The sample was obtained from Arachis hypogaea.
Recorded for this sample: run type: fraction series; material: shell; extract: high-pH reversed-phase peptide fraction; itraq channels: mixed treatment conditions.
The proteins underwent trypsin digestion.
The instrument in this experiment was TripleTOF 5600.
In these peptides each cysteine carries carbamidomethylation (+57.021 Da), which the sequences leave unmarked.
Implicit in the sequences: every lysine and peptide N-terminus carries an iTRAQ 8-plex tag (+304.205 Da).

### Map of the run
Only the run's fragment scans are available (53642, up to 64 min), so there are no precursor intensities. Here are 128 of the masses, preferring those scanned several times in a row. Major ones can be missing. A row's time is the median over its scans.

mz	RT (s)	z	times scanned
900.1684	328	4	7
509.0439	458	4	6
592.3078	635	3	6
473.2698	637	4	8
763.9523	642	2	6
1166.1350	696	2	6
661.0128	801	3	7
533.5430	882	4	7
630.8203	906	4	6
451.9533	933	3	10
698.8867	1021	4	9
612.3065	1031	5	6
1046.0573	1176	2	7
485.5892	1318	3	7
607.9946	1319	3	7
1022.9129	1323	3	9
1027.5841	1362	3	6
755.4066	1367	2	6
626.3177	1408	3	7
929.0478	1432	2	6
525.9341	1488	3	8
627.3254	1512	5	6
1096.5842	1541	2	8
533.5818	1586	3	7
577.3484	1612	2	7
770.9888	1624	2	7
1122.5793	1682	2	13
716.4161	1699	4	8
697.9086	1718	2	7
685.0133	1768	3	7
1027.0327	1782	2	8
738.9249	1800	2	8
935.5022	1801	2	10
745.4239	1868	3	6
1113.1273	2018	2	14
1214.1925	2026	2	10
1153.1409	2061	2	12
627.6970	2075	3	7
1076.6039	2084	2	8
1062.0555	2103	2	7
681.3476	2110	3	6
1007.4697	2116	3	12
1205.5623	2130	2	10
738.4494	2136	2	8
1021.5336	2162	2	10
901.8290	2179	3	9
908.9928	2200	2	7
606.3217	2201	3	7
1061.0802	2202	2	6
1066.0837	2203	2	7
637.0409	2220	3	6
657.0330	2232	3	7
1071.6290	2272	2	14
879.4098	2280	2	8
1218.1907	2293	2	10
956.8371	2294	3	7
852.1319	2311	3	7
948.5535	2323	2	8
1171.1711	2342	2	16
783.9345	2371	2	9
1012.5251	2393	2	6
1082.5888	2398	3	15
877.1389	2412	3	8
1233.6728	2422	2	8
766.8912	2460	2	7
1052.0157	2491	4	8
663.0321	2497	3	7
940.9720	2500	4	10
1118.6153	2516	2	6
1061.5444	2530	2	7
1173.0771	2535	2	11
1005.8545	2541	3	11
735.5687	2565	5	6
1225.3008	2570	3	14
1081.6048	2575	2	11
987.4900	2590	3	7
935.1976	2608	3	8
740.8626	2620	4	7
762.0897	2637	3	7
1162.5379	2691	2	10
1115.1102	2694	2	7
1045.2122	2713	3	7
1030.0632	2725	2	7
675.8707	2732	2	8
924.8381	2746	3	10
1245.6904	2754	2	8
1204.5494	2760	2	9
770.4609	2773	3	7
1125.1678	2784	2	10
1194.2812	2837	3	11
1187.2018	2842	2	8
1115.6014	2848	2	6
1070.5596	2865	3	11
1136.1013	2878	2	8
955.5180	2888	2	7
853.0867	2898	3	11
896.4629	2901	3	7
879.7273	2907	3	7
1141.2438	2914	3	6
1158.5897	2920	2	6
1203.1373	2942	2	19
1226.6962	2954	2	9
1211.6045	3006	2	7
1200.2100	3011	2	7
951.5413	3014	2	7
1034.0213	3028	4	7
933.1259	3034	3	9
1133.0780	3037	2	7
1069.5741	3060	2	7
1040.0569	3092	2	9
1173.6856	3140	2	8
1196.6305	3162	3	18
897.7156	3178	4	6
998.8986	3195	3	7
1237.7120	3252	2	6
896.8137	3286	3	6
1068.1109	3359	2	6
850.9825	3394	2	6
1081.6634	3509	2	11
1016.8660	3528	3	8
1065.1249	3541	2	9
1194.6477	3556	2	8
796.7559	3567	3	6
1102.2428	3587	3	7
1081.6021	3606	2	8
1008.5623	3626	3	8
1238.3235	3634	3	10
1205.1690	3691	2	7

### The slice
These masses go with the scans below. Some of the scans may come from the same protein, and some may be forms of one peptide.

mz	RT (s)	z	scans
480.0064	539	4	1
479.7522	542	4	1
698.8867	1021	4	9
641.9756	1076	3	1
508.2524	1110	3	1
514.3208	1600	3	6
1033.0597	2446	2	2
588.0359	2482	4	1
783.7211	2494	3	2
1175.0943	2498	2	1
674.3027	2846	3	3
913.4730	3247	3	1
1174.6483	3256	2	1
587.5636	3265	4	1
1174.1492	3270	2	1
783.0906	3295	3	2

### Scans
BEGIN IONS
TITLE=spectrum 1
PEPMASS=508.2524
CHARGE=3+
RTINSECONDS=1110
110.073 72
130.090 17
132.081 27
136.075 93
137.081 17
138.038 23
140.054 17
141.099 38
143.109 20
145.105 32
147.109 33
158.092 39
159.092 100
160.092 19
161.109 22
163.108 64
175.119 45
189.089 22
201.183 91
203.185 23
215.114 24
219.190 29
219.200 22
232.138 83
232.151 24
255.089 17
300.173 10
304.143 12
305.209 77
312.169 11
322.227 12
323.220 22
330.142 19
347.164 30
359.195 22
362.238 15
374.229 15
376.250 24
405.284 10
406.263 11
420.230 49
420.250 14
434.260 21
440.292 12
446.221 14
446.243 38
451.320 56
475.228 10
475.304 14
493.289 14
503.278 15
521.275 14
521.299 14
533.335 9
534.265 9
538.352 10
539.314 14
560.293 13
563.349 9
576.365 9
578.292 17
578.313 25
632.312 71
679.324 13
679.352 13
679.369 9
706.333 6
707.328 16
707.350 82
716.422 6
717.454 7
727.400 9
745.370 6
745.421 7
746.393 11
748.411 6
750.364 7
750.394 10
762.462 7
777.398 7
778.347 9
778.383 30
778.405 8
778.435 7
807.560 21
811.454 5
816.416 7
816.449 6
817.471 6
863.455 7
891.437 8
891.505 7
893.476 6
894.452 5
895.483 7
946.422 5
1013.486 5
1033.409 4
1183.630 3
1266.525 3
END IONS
Top candidate: DTGEALWVDGR
Certainty: confident
Source protein: Uncharacterized protein (Ahy_A02g008859, A0A445EFC6)
What each peak is: 175.119 y1 | 232.138 y2 | 347.164 y3 | 446.243 y4 | 632.312 y5 | 816.449 y7 | 578.313 b3 | 707.350 b4 | 778.383 b5 | 158.092 y1-NH3 | 215.114 y2-NH3 | 330.142 y3-NH3 | 727.400 y6-H2O | 503.278 b2-H2O | 560.293 b3-H2O | 493.289 a2 | 679.352 a4 | 750.394 a5 | 159.092 W immonium

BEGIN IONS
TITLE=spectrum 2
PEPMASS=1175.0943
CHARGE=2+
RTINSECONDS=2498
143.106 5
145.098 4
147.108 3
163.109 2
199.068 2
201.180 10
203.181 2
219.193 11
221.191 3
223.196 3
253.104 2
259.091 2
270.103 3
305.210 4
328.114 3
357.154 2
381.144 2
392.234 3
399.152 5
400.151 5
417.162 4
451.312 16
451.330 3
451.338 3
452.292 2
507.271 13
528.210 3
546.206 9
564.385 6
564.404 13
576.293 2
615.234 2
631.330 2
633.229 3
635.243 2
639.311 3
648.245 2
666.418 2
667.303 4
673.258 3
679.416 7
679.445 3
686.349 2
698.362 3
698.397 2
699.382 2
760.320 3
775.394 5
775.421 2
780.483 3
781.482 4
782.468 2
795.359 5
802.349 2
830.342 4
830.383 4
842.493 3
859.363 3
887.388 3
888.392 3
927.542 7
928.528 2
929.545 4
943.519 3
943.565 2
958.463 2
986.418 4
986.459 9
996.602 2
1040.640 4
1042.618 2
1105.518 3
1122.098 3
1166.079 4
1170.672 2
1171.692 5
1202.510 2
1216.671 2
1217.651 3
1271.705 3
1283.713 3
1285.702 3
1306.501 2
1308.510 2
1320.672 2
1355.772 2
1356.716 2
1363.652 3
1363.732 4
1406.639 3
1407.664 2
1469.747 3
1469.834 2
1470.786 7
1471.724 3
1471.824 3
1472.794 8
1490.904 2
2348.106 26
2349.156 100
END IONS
Top candidate: SDCYGVFCLTYDLK
Certainty: confident
Source protein: Malate dehydrogenase [NADP], chloroplastic (Ahy_B09g098555, A0A444XRL1)
What each peak is: 564.404 y2 | 842.493 y4 | 1363.732 y8 | 507.271 b2 | 667.303 b3 | 887.388 b5 | 986.459 b6 | 1406.639 b9 | 639.311 a3 | 958.463 a6 | 1166.079 p-H2O^2 | 305.210 intact tag

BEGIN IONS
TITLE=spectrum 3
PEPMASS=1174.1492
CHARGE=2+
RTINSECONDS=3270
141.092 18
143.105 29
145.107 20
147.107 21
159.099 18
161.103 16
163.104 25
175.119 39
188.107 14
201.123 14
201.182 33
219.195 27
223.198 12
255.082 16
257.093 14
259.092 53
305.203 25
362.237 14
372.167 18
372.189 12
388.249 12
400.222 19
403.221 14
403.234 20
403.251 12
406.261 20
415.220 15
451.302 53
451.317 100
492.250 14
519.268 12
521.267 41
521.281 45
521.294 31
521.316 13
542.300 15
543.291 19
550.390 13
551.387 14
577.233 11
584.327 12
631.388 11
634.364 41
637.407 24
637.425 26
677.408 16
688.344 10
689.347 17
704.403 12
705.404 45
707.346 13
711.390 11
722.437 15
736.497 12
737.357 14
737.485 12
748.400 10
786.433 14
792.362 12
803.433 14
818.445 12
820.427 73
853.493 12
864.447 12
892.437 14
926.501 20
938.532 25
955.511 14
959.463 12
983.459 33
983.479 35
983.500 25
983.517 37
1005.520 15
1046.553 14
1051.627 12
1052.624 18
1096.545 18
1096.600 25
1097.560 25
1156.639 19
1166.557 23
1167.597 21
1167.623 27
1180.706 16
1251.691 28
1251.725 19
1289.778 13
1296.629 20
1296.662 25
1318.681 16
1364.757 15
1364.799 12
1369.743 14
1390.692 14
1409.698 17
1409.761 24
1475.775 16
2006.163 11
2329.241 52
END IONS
Top candidate: TDLADYIAELSDVSVK
Certainty: confident
Source protein: Probable 6-phosphogluconolactonase (Ahy_B05g077116, A0A444Z4E0)
What each peak is: 451.317 y1 | 550.390 y2 | 637.425 y3 | 736.497 y4 | 938.532 y6 | 1051.627 y7 | 1251.725 y9 | 1364.799 y10 | 406.261 b1 | 521.281 b2 | 634.364 b3 | 705.404 b4 | 820.427 b5 | 983.500 b6 | 1096.600 b7 | 1167.623 b8 | 1296.662 b9 | 1409.761 b10 | 955.511 a6 | 415.220 internal LSDV

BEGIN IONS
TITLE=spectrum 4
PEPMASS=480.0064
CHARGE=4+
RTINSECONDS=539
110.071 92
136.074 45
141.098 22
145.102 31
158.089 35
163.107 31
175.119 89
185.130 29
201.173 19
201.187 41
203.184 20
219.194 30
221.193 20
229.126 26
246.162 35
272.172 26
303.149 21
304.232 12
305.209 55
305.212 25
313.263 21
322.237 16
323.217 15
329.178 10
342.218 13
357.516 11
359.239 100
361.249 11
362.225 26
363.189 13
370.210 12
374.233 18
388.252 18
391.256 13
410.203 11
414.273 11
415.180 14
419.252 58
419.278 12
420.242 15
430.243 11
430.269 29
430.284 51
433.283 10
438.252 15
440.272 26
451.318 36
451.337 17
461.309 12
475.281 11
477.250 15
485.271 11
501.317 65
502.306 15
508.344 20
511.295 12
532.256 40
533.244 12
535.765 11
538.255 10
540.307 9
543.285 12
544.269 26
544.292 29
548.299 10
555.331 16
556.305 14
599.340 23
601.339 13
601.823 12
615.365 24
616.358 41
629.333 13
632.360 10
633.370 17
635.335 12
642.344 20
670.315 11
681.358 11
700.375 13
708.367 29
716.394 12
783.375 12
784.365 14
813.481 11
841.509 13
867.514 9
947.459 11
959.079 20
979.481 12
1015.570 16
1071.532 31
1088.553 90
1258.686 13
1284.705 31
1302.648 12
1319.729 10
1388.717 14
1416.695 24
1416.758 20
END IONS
Top candidate: NHYRPDLTNAALAR picked at isotope +1
Certainty: fairly confident
Source protein: 60S ribosomal protein (Ahy_B09g095098, A0A444XCX8)
What each peak is: 175.119 y1 | 359.239 y3 | 430.284 y4 | 501.317 y5 | 615.365 y6 | 716.394 y7 | 599.340 y11^2 | 419.252 b1 | 556.305 b2 | 544.292 b6^2 | 363.189 b6^3 | 708.367 b9^2 | 158.089 y1-NH3 | 229.126 y2-NH3 | 342.218 y3-NH3 | 535.765 b6-NH3^2 | 642.344 b8-H2O^2 | 391.256 a1 | 370.210 internal NAAL | 110.071 H immonium | 136.074 Y immonium | 305.212 intact tag

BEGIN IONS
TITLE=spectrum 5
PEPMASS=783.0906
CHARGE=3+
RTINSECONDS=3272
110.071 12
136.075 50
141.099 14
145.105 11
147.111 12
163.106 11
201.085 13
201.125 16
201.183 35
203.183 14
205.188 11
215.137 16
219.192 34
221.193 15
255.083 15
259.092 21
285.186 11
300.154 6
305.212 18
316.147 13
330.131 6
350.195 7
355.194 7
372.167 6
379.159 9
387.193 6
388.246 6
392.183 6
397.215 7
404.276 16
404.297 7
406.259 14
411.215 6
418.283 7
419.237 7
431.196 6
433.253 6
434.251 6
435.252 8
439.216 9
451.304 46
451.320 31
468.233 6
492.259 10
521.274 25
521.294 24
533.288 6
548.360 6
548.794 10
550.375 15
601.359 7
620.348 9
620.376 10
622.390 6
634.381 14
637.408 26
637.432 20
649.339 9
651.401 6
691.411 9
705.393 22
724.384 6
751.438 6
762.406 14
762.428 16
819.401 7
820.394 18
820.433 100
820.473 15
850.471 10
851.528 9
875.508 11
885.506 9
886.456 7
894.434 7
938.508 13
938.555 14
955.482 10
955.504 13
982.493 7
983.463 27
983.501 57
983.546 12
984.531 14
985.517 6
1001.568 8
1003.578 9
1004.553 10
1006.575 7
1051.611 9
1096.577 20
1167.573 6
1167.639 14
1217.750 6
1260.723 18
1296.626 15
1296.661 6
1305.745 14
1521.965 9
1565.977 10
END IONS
Same neutral mass as scan 3, in a different charge state and at about the same time. The peaks in common include that scan's b2, b5, b6, b7, b8, b9, y1 and y7.
Top candidate: TDLADYIAELSDVSVK
Certainty: confident
Source protein: Probable 6-phosphogluconolactonase (Ahy_B05g077116, A0A444Z4E0)
What each peak is: 451.320 y1 | 637.408 y3 | 851.528 y5 | 938.555 y6 | 1051.611 y7 | 406.259 b1 | 521.294 b2 | 634.381 b3 | 820.433 b5 | 983.501 b6 | 1096.577 b7 | 1167.639 b8 | 1296.661 b9 | 955.504 a6 | 300.154 internal DLA | 392.183 internal DYI | 136.075 Y immonium | 305.212 intact tag

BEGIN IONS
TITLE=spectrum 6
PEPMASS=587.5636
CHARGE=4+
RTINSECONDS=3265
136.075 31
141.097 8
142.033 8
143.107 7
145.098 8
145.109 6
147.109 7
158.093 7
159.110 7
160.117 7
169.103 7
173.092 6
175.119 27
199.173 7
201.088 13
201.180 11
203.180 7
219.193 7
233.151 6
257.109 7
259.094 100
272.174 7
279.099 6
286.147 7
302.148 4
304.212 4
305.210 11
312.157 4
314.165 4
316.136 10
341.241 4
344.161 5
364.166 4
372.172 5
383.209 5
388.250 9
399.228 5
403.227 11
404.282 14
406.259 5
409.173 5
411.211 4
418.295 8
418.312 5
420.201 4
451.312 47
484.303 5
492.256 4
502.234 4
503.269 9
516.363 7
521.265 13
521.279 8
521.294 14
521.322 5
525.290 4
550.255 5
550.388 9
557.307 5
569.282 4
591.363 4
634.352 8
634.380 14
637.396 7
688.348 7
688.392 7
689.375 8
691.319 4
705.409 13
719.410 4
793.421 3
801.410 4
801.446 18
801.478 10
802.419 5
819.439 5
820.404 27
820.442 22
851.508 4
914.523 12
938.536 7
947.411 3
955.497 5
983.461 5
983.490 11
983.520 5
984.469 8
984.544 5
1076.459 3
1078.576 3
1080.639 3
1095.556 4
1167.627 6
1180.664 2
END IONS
The same neutral mass as scan 5, at another charge and at about the same time. The peaks in common include scan 5's b2, b3, b5, b6, b8, y1, y5 and y6.
Top candidate: TDLADYIAELSDVSVK
Certainty: confident
Source protein: Probable 6-phosphogluconolactonase (Ahy_B05g077116, A0A444Z4E0)
What each peak is: 451.312 y1 | 550.388 y2 | 851.508 y5 | 938.536 y6 | 1180.664 y8 | 406.259 b1 | 521.294 b2 | 634.380 b3 | 705.409 b4 | 820.442 b5 | 983.490 b6 | 1167.627 b8 | 503.269 b2-H2O | 802.419 b5-H2O | 1078.576 b7-H2O | 955.497 a6 | 136.075 Y immonium | 305.210 intact tag

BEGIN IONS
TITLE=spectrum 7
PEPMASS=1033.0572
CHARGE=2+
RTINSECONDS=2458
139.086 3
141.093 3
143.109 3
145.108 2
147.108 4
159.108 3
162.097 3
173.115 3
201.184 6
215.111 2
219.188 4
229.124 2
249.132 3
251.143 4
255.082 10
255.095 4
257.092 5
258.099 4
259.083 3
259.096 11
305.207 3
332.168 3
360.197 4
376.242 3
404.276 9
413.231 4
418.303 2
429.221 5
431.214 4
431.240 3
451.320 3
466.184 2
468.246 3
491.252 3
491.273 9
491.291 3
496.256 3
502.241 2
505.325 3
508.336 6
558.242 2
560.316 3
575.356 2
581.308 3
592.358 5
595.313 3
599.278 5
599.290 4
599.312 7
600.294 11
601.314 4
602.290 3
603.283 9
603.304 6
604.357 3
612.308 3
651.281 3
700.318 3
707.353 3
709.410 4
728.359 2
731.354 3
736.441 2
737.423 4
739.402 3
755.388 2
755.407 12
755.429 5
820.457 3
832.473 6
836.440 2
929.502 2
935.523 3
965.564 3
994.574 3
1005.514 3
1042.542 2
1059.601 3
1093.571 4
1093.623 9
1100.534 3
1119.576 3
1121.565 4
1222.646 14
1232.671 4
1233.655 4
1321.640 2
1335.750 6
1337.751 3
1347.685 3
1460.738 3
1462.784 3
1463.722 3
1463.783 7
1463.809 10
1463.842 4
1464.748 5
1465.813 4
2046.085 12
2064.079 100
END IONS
Top candidate: ADLLDINGQIFAEQGR picked at isotope +1
Certainty: leaning
Source protein: Malate dehydrogenase [NADP], chloroplastic (Ahy_B09g098555, A0A444XRL1), if the peptide is right
What each peak is: 360.197 y3 | 707.353 y6 | 1005.514 y9 | 1119.576 y10 | 1347.685 y12 | 1460.738 y13 | 376.242 b1 | 491.273 b2 | 604.357 b3 | 832.473 b5 | 1059.601 b7 | 215.111 y2-NH3

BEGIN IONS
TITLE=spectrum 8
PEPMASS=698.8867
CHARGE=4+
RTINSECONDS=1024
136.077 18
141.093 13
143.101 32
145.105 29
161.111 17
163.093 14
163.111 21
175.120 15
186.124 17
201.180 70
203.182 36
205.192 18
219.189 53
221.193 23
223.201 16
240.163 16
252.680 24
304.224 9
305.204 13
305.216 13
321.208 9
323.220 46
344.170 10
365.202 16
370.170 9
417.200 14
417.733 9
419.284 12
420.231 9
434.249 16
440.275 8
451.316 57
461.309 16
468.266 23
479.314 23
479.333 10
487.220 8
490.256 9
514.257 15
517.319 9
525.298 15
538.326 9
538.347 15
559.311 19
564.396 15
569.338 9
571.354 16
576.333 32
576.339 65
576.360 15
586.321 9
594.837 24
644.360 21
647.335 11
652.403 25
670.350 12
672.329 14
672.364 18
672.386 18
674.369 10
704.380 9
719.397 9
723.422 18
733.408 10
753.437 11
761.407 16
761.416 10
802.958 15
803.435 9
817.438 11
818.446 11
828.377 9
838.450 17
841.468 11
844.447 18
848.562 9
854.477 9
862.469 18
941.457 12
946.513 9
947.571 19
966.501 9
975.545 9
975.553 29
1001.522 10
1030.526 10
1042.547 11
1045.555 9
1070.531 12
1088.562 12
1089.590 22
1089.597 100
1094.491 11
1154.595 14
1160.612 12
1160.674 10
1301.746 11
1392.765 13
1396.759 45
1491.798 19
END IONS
Top candidate: FCVGYRITFRYEMINSK
Certainty: fairly confident
Source protein: Protein FAR1-RELATED SEQUENCE (Ahy_B08g092578, A0A444Y432)
What each peak is: 451.316 y1 | 538.347 y2 | 652.403 y3 | 1491.798 y9 | 844.447 y11-H2O^2 | 1070.531 b6-NH3 | 136.077 Y immonium

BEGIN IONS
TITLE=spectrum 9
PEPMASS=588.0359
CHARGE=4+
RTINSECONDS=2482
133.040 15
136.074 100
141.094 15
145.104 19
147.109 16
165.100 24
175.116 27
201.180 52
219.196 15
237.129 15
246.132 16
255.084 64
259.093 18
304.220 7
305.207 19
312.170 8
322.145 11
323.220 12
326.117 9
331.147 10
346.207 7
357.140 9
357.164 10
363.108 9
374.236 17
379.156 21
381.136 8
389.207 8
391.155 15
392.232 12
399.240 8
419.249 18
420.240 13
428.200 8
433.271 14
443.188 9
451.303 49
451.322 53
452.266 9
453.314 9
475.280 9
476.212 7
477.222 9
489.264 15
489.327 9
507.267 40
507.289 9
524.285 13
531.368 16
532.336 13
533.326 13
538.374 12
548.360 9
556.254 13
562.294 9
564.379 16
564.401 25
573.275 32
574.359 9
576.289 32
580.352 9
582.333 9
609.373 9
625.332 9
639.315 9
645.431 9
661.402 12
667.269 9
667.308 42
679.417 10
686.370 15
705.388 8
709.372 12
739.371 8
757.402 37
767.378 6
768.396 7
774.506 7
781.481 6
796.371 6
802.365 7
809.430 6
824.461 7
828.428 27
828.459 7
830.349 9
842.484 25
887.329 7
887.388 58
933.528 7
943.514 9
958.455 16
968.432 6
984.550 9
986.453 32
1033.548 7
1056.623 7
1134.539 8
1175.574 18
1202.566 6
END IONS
Same neutral mass as scan 2, at another charge and at about the same time. Shared peaks include scan 2's b2, b3, b5, b6, y2 and y4.
Top candidate: SDCYGVFCLTYDLK
Certainty: confident
Source protein: Malate dehydrogenase [NADP], chloroplastic (Ahy_B09g098555, A0A444XRL1)
What each peak is: 451.322 y1 | 564.401 y2 | 679.417 y3 | 842.484 y4 | 1056.623 y6 | 507.267 b2 | 667.308 b3 | 887.388 b5 | 986.453 b6 | 489.264 b2-H2O | 968.432 b6-H2O | 639.315 a3 | 958.455 a6 | 136.074 Y immonium

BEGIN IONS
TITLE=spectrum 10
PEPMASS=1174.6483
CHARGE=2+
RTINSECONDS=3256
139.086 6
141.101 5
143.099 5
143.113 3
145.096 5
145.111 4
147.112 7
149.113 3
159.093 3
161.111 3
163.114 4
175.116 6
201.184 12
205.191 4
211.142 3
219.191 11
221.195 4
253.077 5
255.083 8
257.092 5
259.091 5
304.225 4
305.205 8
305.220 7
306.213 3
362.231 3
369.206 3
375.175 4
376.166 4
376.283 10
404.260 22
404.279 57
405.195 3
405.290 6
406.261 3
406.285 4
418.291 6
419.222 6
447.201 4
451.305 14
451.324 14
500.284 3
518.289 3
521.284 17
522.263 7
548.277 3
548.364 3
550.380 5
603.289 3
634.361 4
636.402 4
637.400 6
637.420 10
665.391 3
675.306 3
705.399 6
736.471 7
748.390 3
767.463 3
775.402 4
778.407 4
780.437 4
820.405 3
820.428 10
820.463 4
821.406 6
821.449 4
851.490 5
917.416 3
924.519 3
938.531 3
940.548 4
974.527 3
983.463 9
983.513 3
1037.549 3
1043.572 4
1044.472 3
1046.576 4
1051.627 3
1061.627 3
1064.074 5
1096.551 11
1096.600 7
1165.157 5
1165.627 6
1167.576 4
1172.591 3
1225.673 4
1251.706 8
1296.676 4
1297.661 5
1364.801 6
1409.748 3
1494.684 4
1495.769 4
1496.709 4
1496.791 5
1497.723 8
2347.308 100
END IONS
Top candidate: TDLADYIAELSDVSVK picked at isotope +1
Certainty: confident
Source protein: Probable 6-phosphogluconolactonase (Ahy_B05g077116, A0A444Z4E0)
What each peak is: 451.324 y1 | 550.380 y2 | 637.420 y3 | 938.531 y6 | 1051.627 y7 | 1251.706 y9 | 1364.801 y10 | 406.261 b1 | 521.284 b2 | 634.361 b3 | 705.399 b4 | 820.428 b5 | 983.513 b6 | 1096.600 b7 | 1296.676 b9 | 1409.748 b10 | 1496.791 b11 | 1165.157 p-H2O^2 | 1165.627 p-NH3^2

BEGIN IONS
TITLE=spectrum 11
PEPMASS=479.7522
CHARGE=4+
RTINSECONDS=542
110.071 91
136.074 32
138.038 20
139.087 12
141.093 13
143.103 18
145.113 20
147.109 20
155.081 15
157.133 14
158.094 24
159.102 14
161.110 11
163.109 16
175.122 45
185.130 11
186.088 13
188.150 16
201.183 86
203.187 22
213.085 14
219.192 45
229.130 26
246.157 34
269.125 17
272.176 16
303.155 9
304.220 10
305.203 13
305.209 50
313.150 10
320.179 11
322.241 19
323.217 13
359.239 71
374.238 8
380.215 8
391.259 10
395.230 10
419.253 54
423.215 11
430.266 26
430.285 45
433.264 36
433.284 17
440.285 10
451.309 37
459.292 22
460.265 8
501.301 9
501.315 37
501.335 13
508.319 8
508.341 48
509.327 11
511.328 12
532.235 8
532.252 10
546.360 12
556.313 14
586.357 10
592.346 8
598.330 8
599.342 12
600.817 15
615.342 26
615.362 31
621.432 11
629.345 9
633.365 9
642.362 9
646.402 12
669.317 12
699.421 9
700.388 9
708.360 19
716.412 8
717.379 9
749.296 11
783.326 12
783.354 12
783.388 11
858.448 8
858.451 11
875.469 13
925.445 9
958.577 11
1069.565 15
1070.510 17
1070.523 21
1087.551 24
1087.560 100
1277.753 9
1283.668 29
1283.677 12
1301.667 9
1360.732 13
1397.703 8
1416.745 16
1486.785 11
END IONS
Top candidate: NHYRPDLTNAALAR
Certainty: confident
Source protein: 60S ribosomal protein (Ahy_B09g095098, A0A444XCX8)
What each peak is: 175.122 y1 | 246.157 y2 | 359.239 y3 | 430.285 y4 | 501.315 y5 | 615.362 y6 | 716.412 y7 | 599.342 y11^2 | 1360.732 y12 | 419.253 b1 | 556.313 b2 | 875.469 b4 | 1087.560 b6 | 600.817 b7^2 | 1301.667 b8 | 708.360 b9^2 | 1486.785 b10 | 158.094 y1-NH3 | 229.130 y2-NH3 | 598.330 y6-NH3 | 858.451 b4-NH3 | 1069.565 b6-H2O | 1070.523 b6-NH3 | 1283.677 b8-H2O | 1397.703 b9-H2O | 391.259 a1 | 157.133 internal AL-CO | 185.130 internal AL | 186.088 internal NA | 213.085 internal PD | 532.252 internal YRPD | 110.071 H immonium | 136.074 Y immonium

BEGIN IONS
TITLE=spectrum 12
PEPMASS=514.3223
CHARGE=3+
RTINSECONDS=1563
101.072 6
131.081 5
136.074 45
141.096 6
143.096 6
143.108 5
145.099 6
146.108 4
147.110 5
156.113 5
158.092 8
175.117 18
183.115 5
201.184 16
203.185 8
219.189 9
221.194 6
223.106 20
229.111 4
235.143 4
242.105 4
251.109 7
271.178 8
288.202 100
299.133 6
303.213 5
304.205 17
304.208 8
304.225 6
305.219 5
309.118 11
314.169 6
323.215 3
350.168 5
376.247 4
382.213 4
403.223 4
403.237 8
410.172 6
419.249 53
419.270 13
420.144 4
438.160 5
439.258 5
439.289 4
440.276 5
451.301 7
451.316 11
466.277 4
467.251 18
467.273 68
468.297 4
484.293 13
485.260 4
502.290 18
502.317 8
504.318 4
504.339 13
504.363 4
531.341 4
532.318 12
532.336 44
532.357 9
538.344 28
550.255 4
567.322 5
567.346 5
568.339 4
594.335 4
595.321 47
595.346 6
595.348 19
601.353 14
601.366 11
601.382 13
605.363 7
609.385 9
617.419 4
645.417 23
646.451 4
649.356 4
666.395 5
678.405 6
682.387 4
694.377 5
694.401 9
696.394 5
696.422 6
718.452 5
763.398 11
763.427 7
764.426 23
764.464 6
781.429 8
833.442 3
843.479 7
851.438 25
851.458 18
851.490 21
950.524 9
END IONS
Top candidate: NLLWATSK
Certainty: tentative
Source protein: Uncharacterized protein (Ahy_A07g033552, A0A445C9J7), if the peptide is right
What each peak is: 451.316 y1 | 538.344 y2 | 419.249 b1 | 532.336 b2 | 645.417 b3 | 504.339 a2 | 617.419 a3

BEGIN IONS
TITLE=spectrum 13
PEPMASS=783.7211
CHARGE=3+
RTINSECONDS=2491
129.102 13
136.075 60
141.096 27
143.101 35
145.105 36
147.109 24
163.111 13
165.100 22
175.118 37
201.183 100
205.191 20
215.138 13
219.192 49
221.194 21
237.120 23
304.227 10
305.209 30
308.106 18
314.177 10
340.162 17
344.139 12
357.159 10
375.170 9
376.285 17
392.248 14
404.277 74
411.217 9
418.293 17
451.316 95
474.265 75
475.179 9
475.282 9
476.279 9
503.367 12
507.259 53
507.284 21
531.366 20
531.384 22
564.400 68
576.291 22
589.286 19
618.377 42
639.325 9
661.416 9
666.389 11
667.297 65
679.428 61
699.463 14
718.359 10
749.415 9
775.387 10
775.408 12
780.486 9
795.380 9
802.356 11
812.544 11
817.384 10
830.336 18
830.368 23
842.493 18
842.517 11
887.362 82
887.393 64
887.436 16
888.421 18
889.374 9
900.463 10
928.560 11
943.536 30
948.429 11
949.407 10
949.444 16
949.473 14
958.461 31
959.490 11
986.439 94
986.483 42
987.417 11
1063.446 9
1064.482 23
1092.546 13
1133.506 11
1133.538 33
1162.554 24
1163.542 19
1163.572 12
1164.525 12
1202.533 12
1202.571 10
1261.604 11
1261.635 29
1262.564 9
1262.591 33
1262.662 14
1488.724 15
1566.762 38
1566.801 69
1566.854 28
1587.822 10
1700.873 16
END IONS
Same neutral mass as scan 9, at another charge and at about the same time. Shared peaks include scan 9's b3, b5, b6, y1, y2, y3 and y4.
Top candidate: SDCYGVFCLTYDLK
Certainty: confident
Source protein: Malate dehydrogenase [NADP], chloroplastic (Ahy_B09g098555, A0A444XRL1)
What each peak is: 451.316 y1 | 564.400 y2 | 679.428 y3 | 842.493 y4 | 943.536 y5 | 392.248 b1 | 667.297 b3 | 830.368 b4 | 887.393 b5 | 986.439 b6 | 1133.538 b7 | 661.416 y3-H2O | 958.461 a6 | 357.159 internal CLT-H2O | 375.170 internal CLT | 136.075 Y immonium
Looks chimeric with: VVDMVEDVAER, 2+, precursor 783.40. Ions: 175.118 y1 | 474.265 y4 | 618.377 b3 | 749.415 b4 | 1092.546 b7 | 1262.662 b9

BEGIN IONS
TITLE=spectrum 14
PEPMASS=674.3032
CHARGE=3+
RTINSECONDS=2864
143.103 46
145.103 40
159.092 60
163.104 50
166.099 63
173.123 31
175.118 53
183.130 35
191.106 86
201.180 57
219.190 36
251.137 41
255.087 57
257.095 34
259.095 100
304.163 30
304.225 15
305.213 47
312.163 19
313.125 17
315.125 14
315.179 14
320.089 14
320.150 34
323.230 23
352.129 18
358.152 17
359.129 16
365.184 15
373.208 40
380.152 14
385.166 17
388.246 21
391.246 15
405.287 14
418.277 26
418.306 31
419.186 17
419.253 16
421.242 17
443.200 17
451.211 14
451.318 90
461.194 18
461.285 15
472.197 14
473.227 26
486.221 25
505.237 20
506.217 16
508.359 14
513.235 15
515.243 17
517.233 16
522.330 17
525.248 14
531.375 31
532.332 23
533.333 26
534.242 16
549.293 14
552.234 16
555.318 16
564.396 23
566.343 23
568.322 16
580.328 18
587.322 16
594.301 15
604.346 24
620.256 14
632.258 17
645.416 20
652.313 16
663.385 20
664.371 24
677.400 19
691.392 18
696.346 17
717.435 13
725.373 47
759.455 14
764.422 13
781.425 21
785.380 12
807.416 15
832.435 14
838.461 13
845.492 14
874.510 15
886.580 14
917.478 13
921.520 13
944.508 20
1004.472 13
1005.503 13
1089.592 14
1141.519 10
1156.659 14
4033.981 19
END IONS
Top candidate: no peptide assigned

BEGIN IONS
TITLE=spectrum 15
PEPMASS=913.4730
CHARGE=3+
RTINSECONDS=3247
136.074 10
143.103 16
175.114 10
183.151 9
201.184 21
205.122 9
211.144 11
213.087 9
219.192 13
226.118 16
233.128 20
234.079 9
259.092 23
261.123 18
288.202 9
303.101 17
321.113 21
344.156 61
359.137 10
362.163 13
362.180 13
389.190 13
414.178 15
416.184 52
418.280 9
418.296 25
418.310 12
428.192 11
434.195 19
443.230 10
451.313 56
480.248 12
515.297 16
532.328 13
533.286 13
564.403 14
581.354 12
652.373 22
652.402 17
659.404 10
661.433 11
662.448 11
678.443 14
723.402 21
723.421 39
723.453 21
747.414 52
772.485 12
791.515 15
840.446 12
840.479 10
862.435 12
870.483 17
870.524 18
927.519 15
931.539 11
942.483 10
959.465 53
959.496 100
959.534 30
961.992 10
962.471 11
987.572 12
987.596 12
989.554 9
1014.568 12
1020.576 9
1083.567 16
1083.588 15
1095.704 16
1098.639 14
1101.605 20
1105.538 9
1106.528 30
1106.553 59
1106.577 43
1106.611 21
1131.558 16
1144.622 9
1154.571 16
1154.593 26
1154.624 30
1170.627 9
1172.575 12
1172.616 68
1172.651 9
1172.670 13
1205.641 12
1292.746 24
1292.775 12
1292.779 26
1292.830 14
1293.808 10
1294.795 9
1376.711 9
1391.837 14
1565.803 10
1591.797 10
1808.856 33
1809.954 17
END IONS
Top candidate: IYAAFGSSAPYTVFPDSQPFLR
Certainty: confident
Source protein: Haloacid dehalogenase-like hydrolase domain-containing protein 3 (Ahy_A04g020648, A0A445DI91)
What each peak is: 288.202 y2 | 532.328 y4 | 747.414 y6 | 862.435 y7 | 959.496 y8 | 480.248 y8^2 | 1106.553 y9 | 1205.641 y10 | 418.296 b1 | 581.354 b2 | 652.402 b3 | 723.421 b4 | 927.519 b6 | 1014.568 b7 | 1101.605 b8 | 1172.616 b9 | 515.297 y4-NH3 | 942.483 y8-NH3 | 1083.588 b8-H2O | 1154.624 b9-H2O | 1144.622 a9 | 136.074 Y immonium

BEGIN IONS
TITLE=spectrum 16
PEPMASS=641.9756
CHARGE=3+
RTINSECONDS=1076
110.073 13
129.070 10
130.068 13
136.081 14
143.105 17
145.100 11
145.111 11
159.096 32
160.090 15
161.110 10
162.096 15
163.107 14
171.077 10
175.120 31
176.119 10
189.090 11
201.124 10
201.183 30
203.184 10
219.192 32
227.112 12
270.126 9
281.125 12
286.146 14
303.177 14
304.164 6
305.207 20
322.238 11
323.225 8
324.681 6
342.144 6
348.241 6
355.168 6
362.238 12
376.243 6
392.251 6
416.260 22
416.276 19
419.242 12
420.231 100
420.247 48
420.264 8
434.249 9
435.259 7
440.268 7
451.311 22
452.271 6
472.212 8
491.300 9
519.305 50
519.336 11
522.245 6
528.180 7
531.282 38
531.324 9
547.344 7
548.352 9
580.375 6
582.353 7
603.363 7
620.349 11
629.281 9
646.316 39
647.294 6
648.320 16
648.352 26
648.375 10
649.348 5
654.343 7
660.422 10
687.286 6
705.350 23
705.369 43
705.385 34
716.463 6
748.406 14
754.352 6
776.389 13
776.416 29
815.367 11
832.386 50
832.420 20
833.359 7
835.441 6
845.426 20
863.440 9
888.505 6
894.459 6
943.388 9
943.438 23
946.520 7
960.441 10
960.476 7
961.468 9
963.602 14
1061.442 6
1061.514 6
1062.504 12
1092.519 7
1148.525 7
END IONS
Top candidate: DVEGASTQWDDIQR
Certainty: confident
Source protein: Phosducin domain-containing protein (DS421_19g652120, A0A6B9VAV7)
What each peak is: 175.120 y1 | 303.177 y2 | 416.260 y3 | 531.282 y4 | 646.316 y5 | 832.386 y6 | 960.441 y7 | 1061.514 y8 | 1148.525 y9 | 420.247 b1 | 519.305 b2 | 648.352 b3 | 705.369 b4 | 776.416 b5 | 863.440 b6 | 286.146 y2-NH3 | 629.281 y5-NH3 | 815.367 y6-NH3 | 943.438 y7-NH3 | 472.212 y7-NH3^2 | 522.245 y8-H2O^2 | 845.426 b6-H2O | 392.251 a1 | 620.349 a3 | 835.441 a6

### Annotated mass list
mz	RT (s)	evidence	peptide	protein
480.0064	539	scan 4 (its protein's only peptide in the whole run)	NHYRPDLTNAALAR picked at isotope +1	60S ribosomal protein (A0A444XCX8) (rests on one peptide)
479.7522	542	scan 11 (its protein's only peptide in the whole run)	NHYRPDLTNAALAR	60S ribosomal protein (A0A444XCX8) (rests on one peptide)
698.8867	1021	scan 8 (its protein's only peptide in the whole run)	FCVGYRITFRYEMINSK	Protein FAR1-RELATED SEQUENCE (A0A444Y432) (rests on one peptide)
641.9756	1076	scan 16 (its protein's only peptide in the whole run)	DVEGASTQWDDIQR	Phosducin domain-containing protein (A0A6B9VAV7) (rests on one peptide)
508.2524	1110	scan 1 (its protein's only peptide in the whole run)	DTGEALWVDGR	Uncharacterized protein (A0A445EFC6) (rests on one peptide)
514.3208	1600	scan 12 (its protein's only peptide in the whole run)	NLLWATSK (only a guess)	Uncharacterized protein (A0A445C9J7), if the peptide is right (rests on one peptide)
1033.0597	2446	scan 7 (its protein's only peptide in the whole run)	ADLLDINGQIFAEQGR picked at isotope +1 (uncertain)	Malate dehydrogenase [NADP], chloroplastic (A0A444XRL1), if the peptide is right (rests on one peptide)
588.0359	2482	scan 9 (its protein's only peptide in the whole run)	SDCYGVFCLTYDLK	Malate dehydrogenase [NADP], chloroplastic (A0A444XRL1) (rests on one peptide)
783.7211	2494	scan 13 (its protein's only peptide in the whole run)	SDCYGVFCLTYDLK	Malate dehydrogenase [NADP], chloroplastic (A0A444XRL1) (rests on one peptide)
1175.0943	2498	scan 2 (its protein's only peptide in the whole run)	SDCYGVFCLTYDLK	Malate dehydrogenase [NADP], chloroplastic (A0A444XRL1) (rests on one peptide)
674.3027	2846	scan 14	unassigned	-
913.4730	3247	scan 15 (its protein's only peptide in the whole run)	IYAAFGSSAPYTVFPDSQPFLR	Haloacid dehalogenase-like hydrolase domain-containing protein 3 (A0A445DI91) (rests on one peptide)
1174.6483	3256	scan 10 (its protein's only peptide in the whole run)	TDLADYIAELSDVSVK picked at isotope +1	Probable 6-phosphogluconolactonase (A0A444Z4E0) (rests on one peptide)
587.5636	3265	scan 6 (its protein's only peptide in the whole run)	TDLADYIAELSDVSVK	Probable 6-phosphogluconolactonase (A0A444Z4E0) (rests on one peptide)
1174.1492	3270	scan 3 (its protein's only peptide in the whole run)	TDLADYIAELSDVSVK	Probable 6-phosphogluconolactonase (A0A444Z4E0) (rests on one peptide)
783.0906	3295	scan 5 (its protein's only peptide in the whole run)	TDLADYIAELSDVSVK	Probable 6-phosphogluconolactonase (A0A444Z4E0) (rests on one peptide)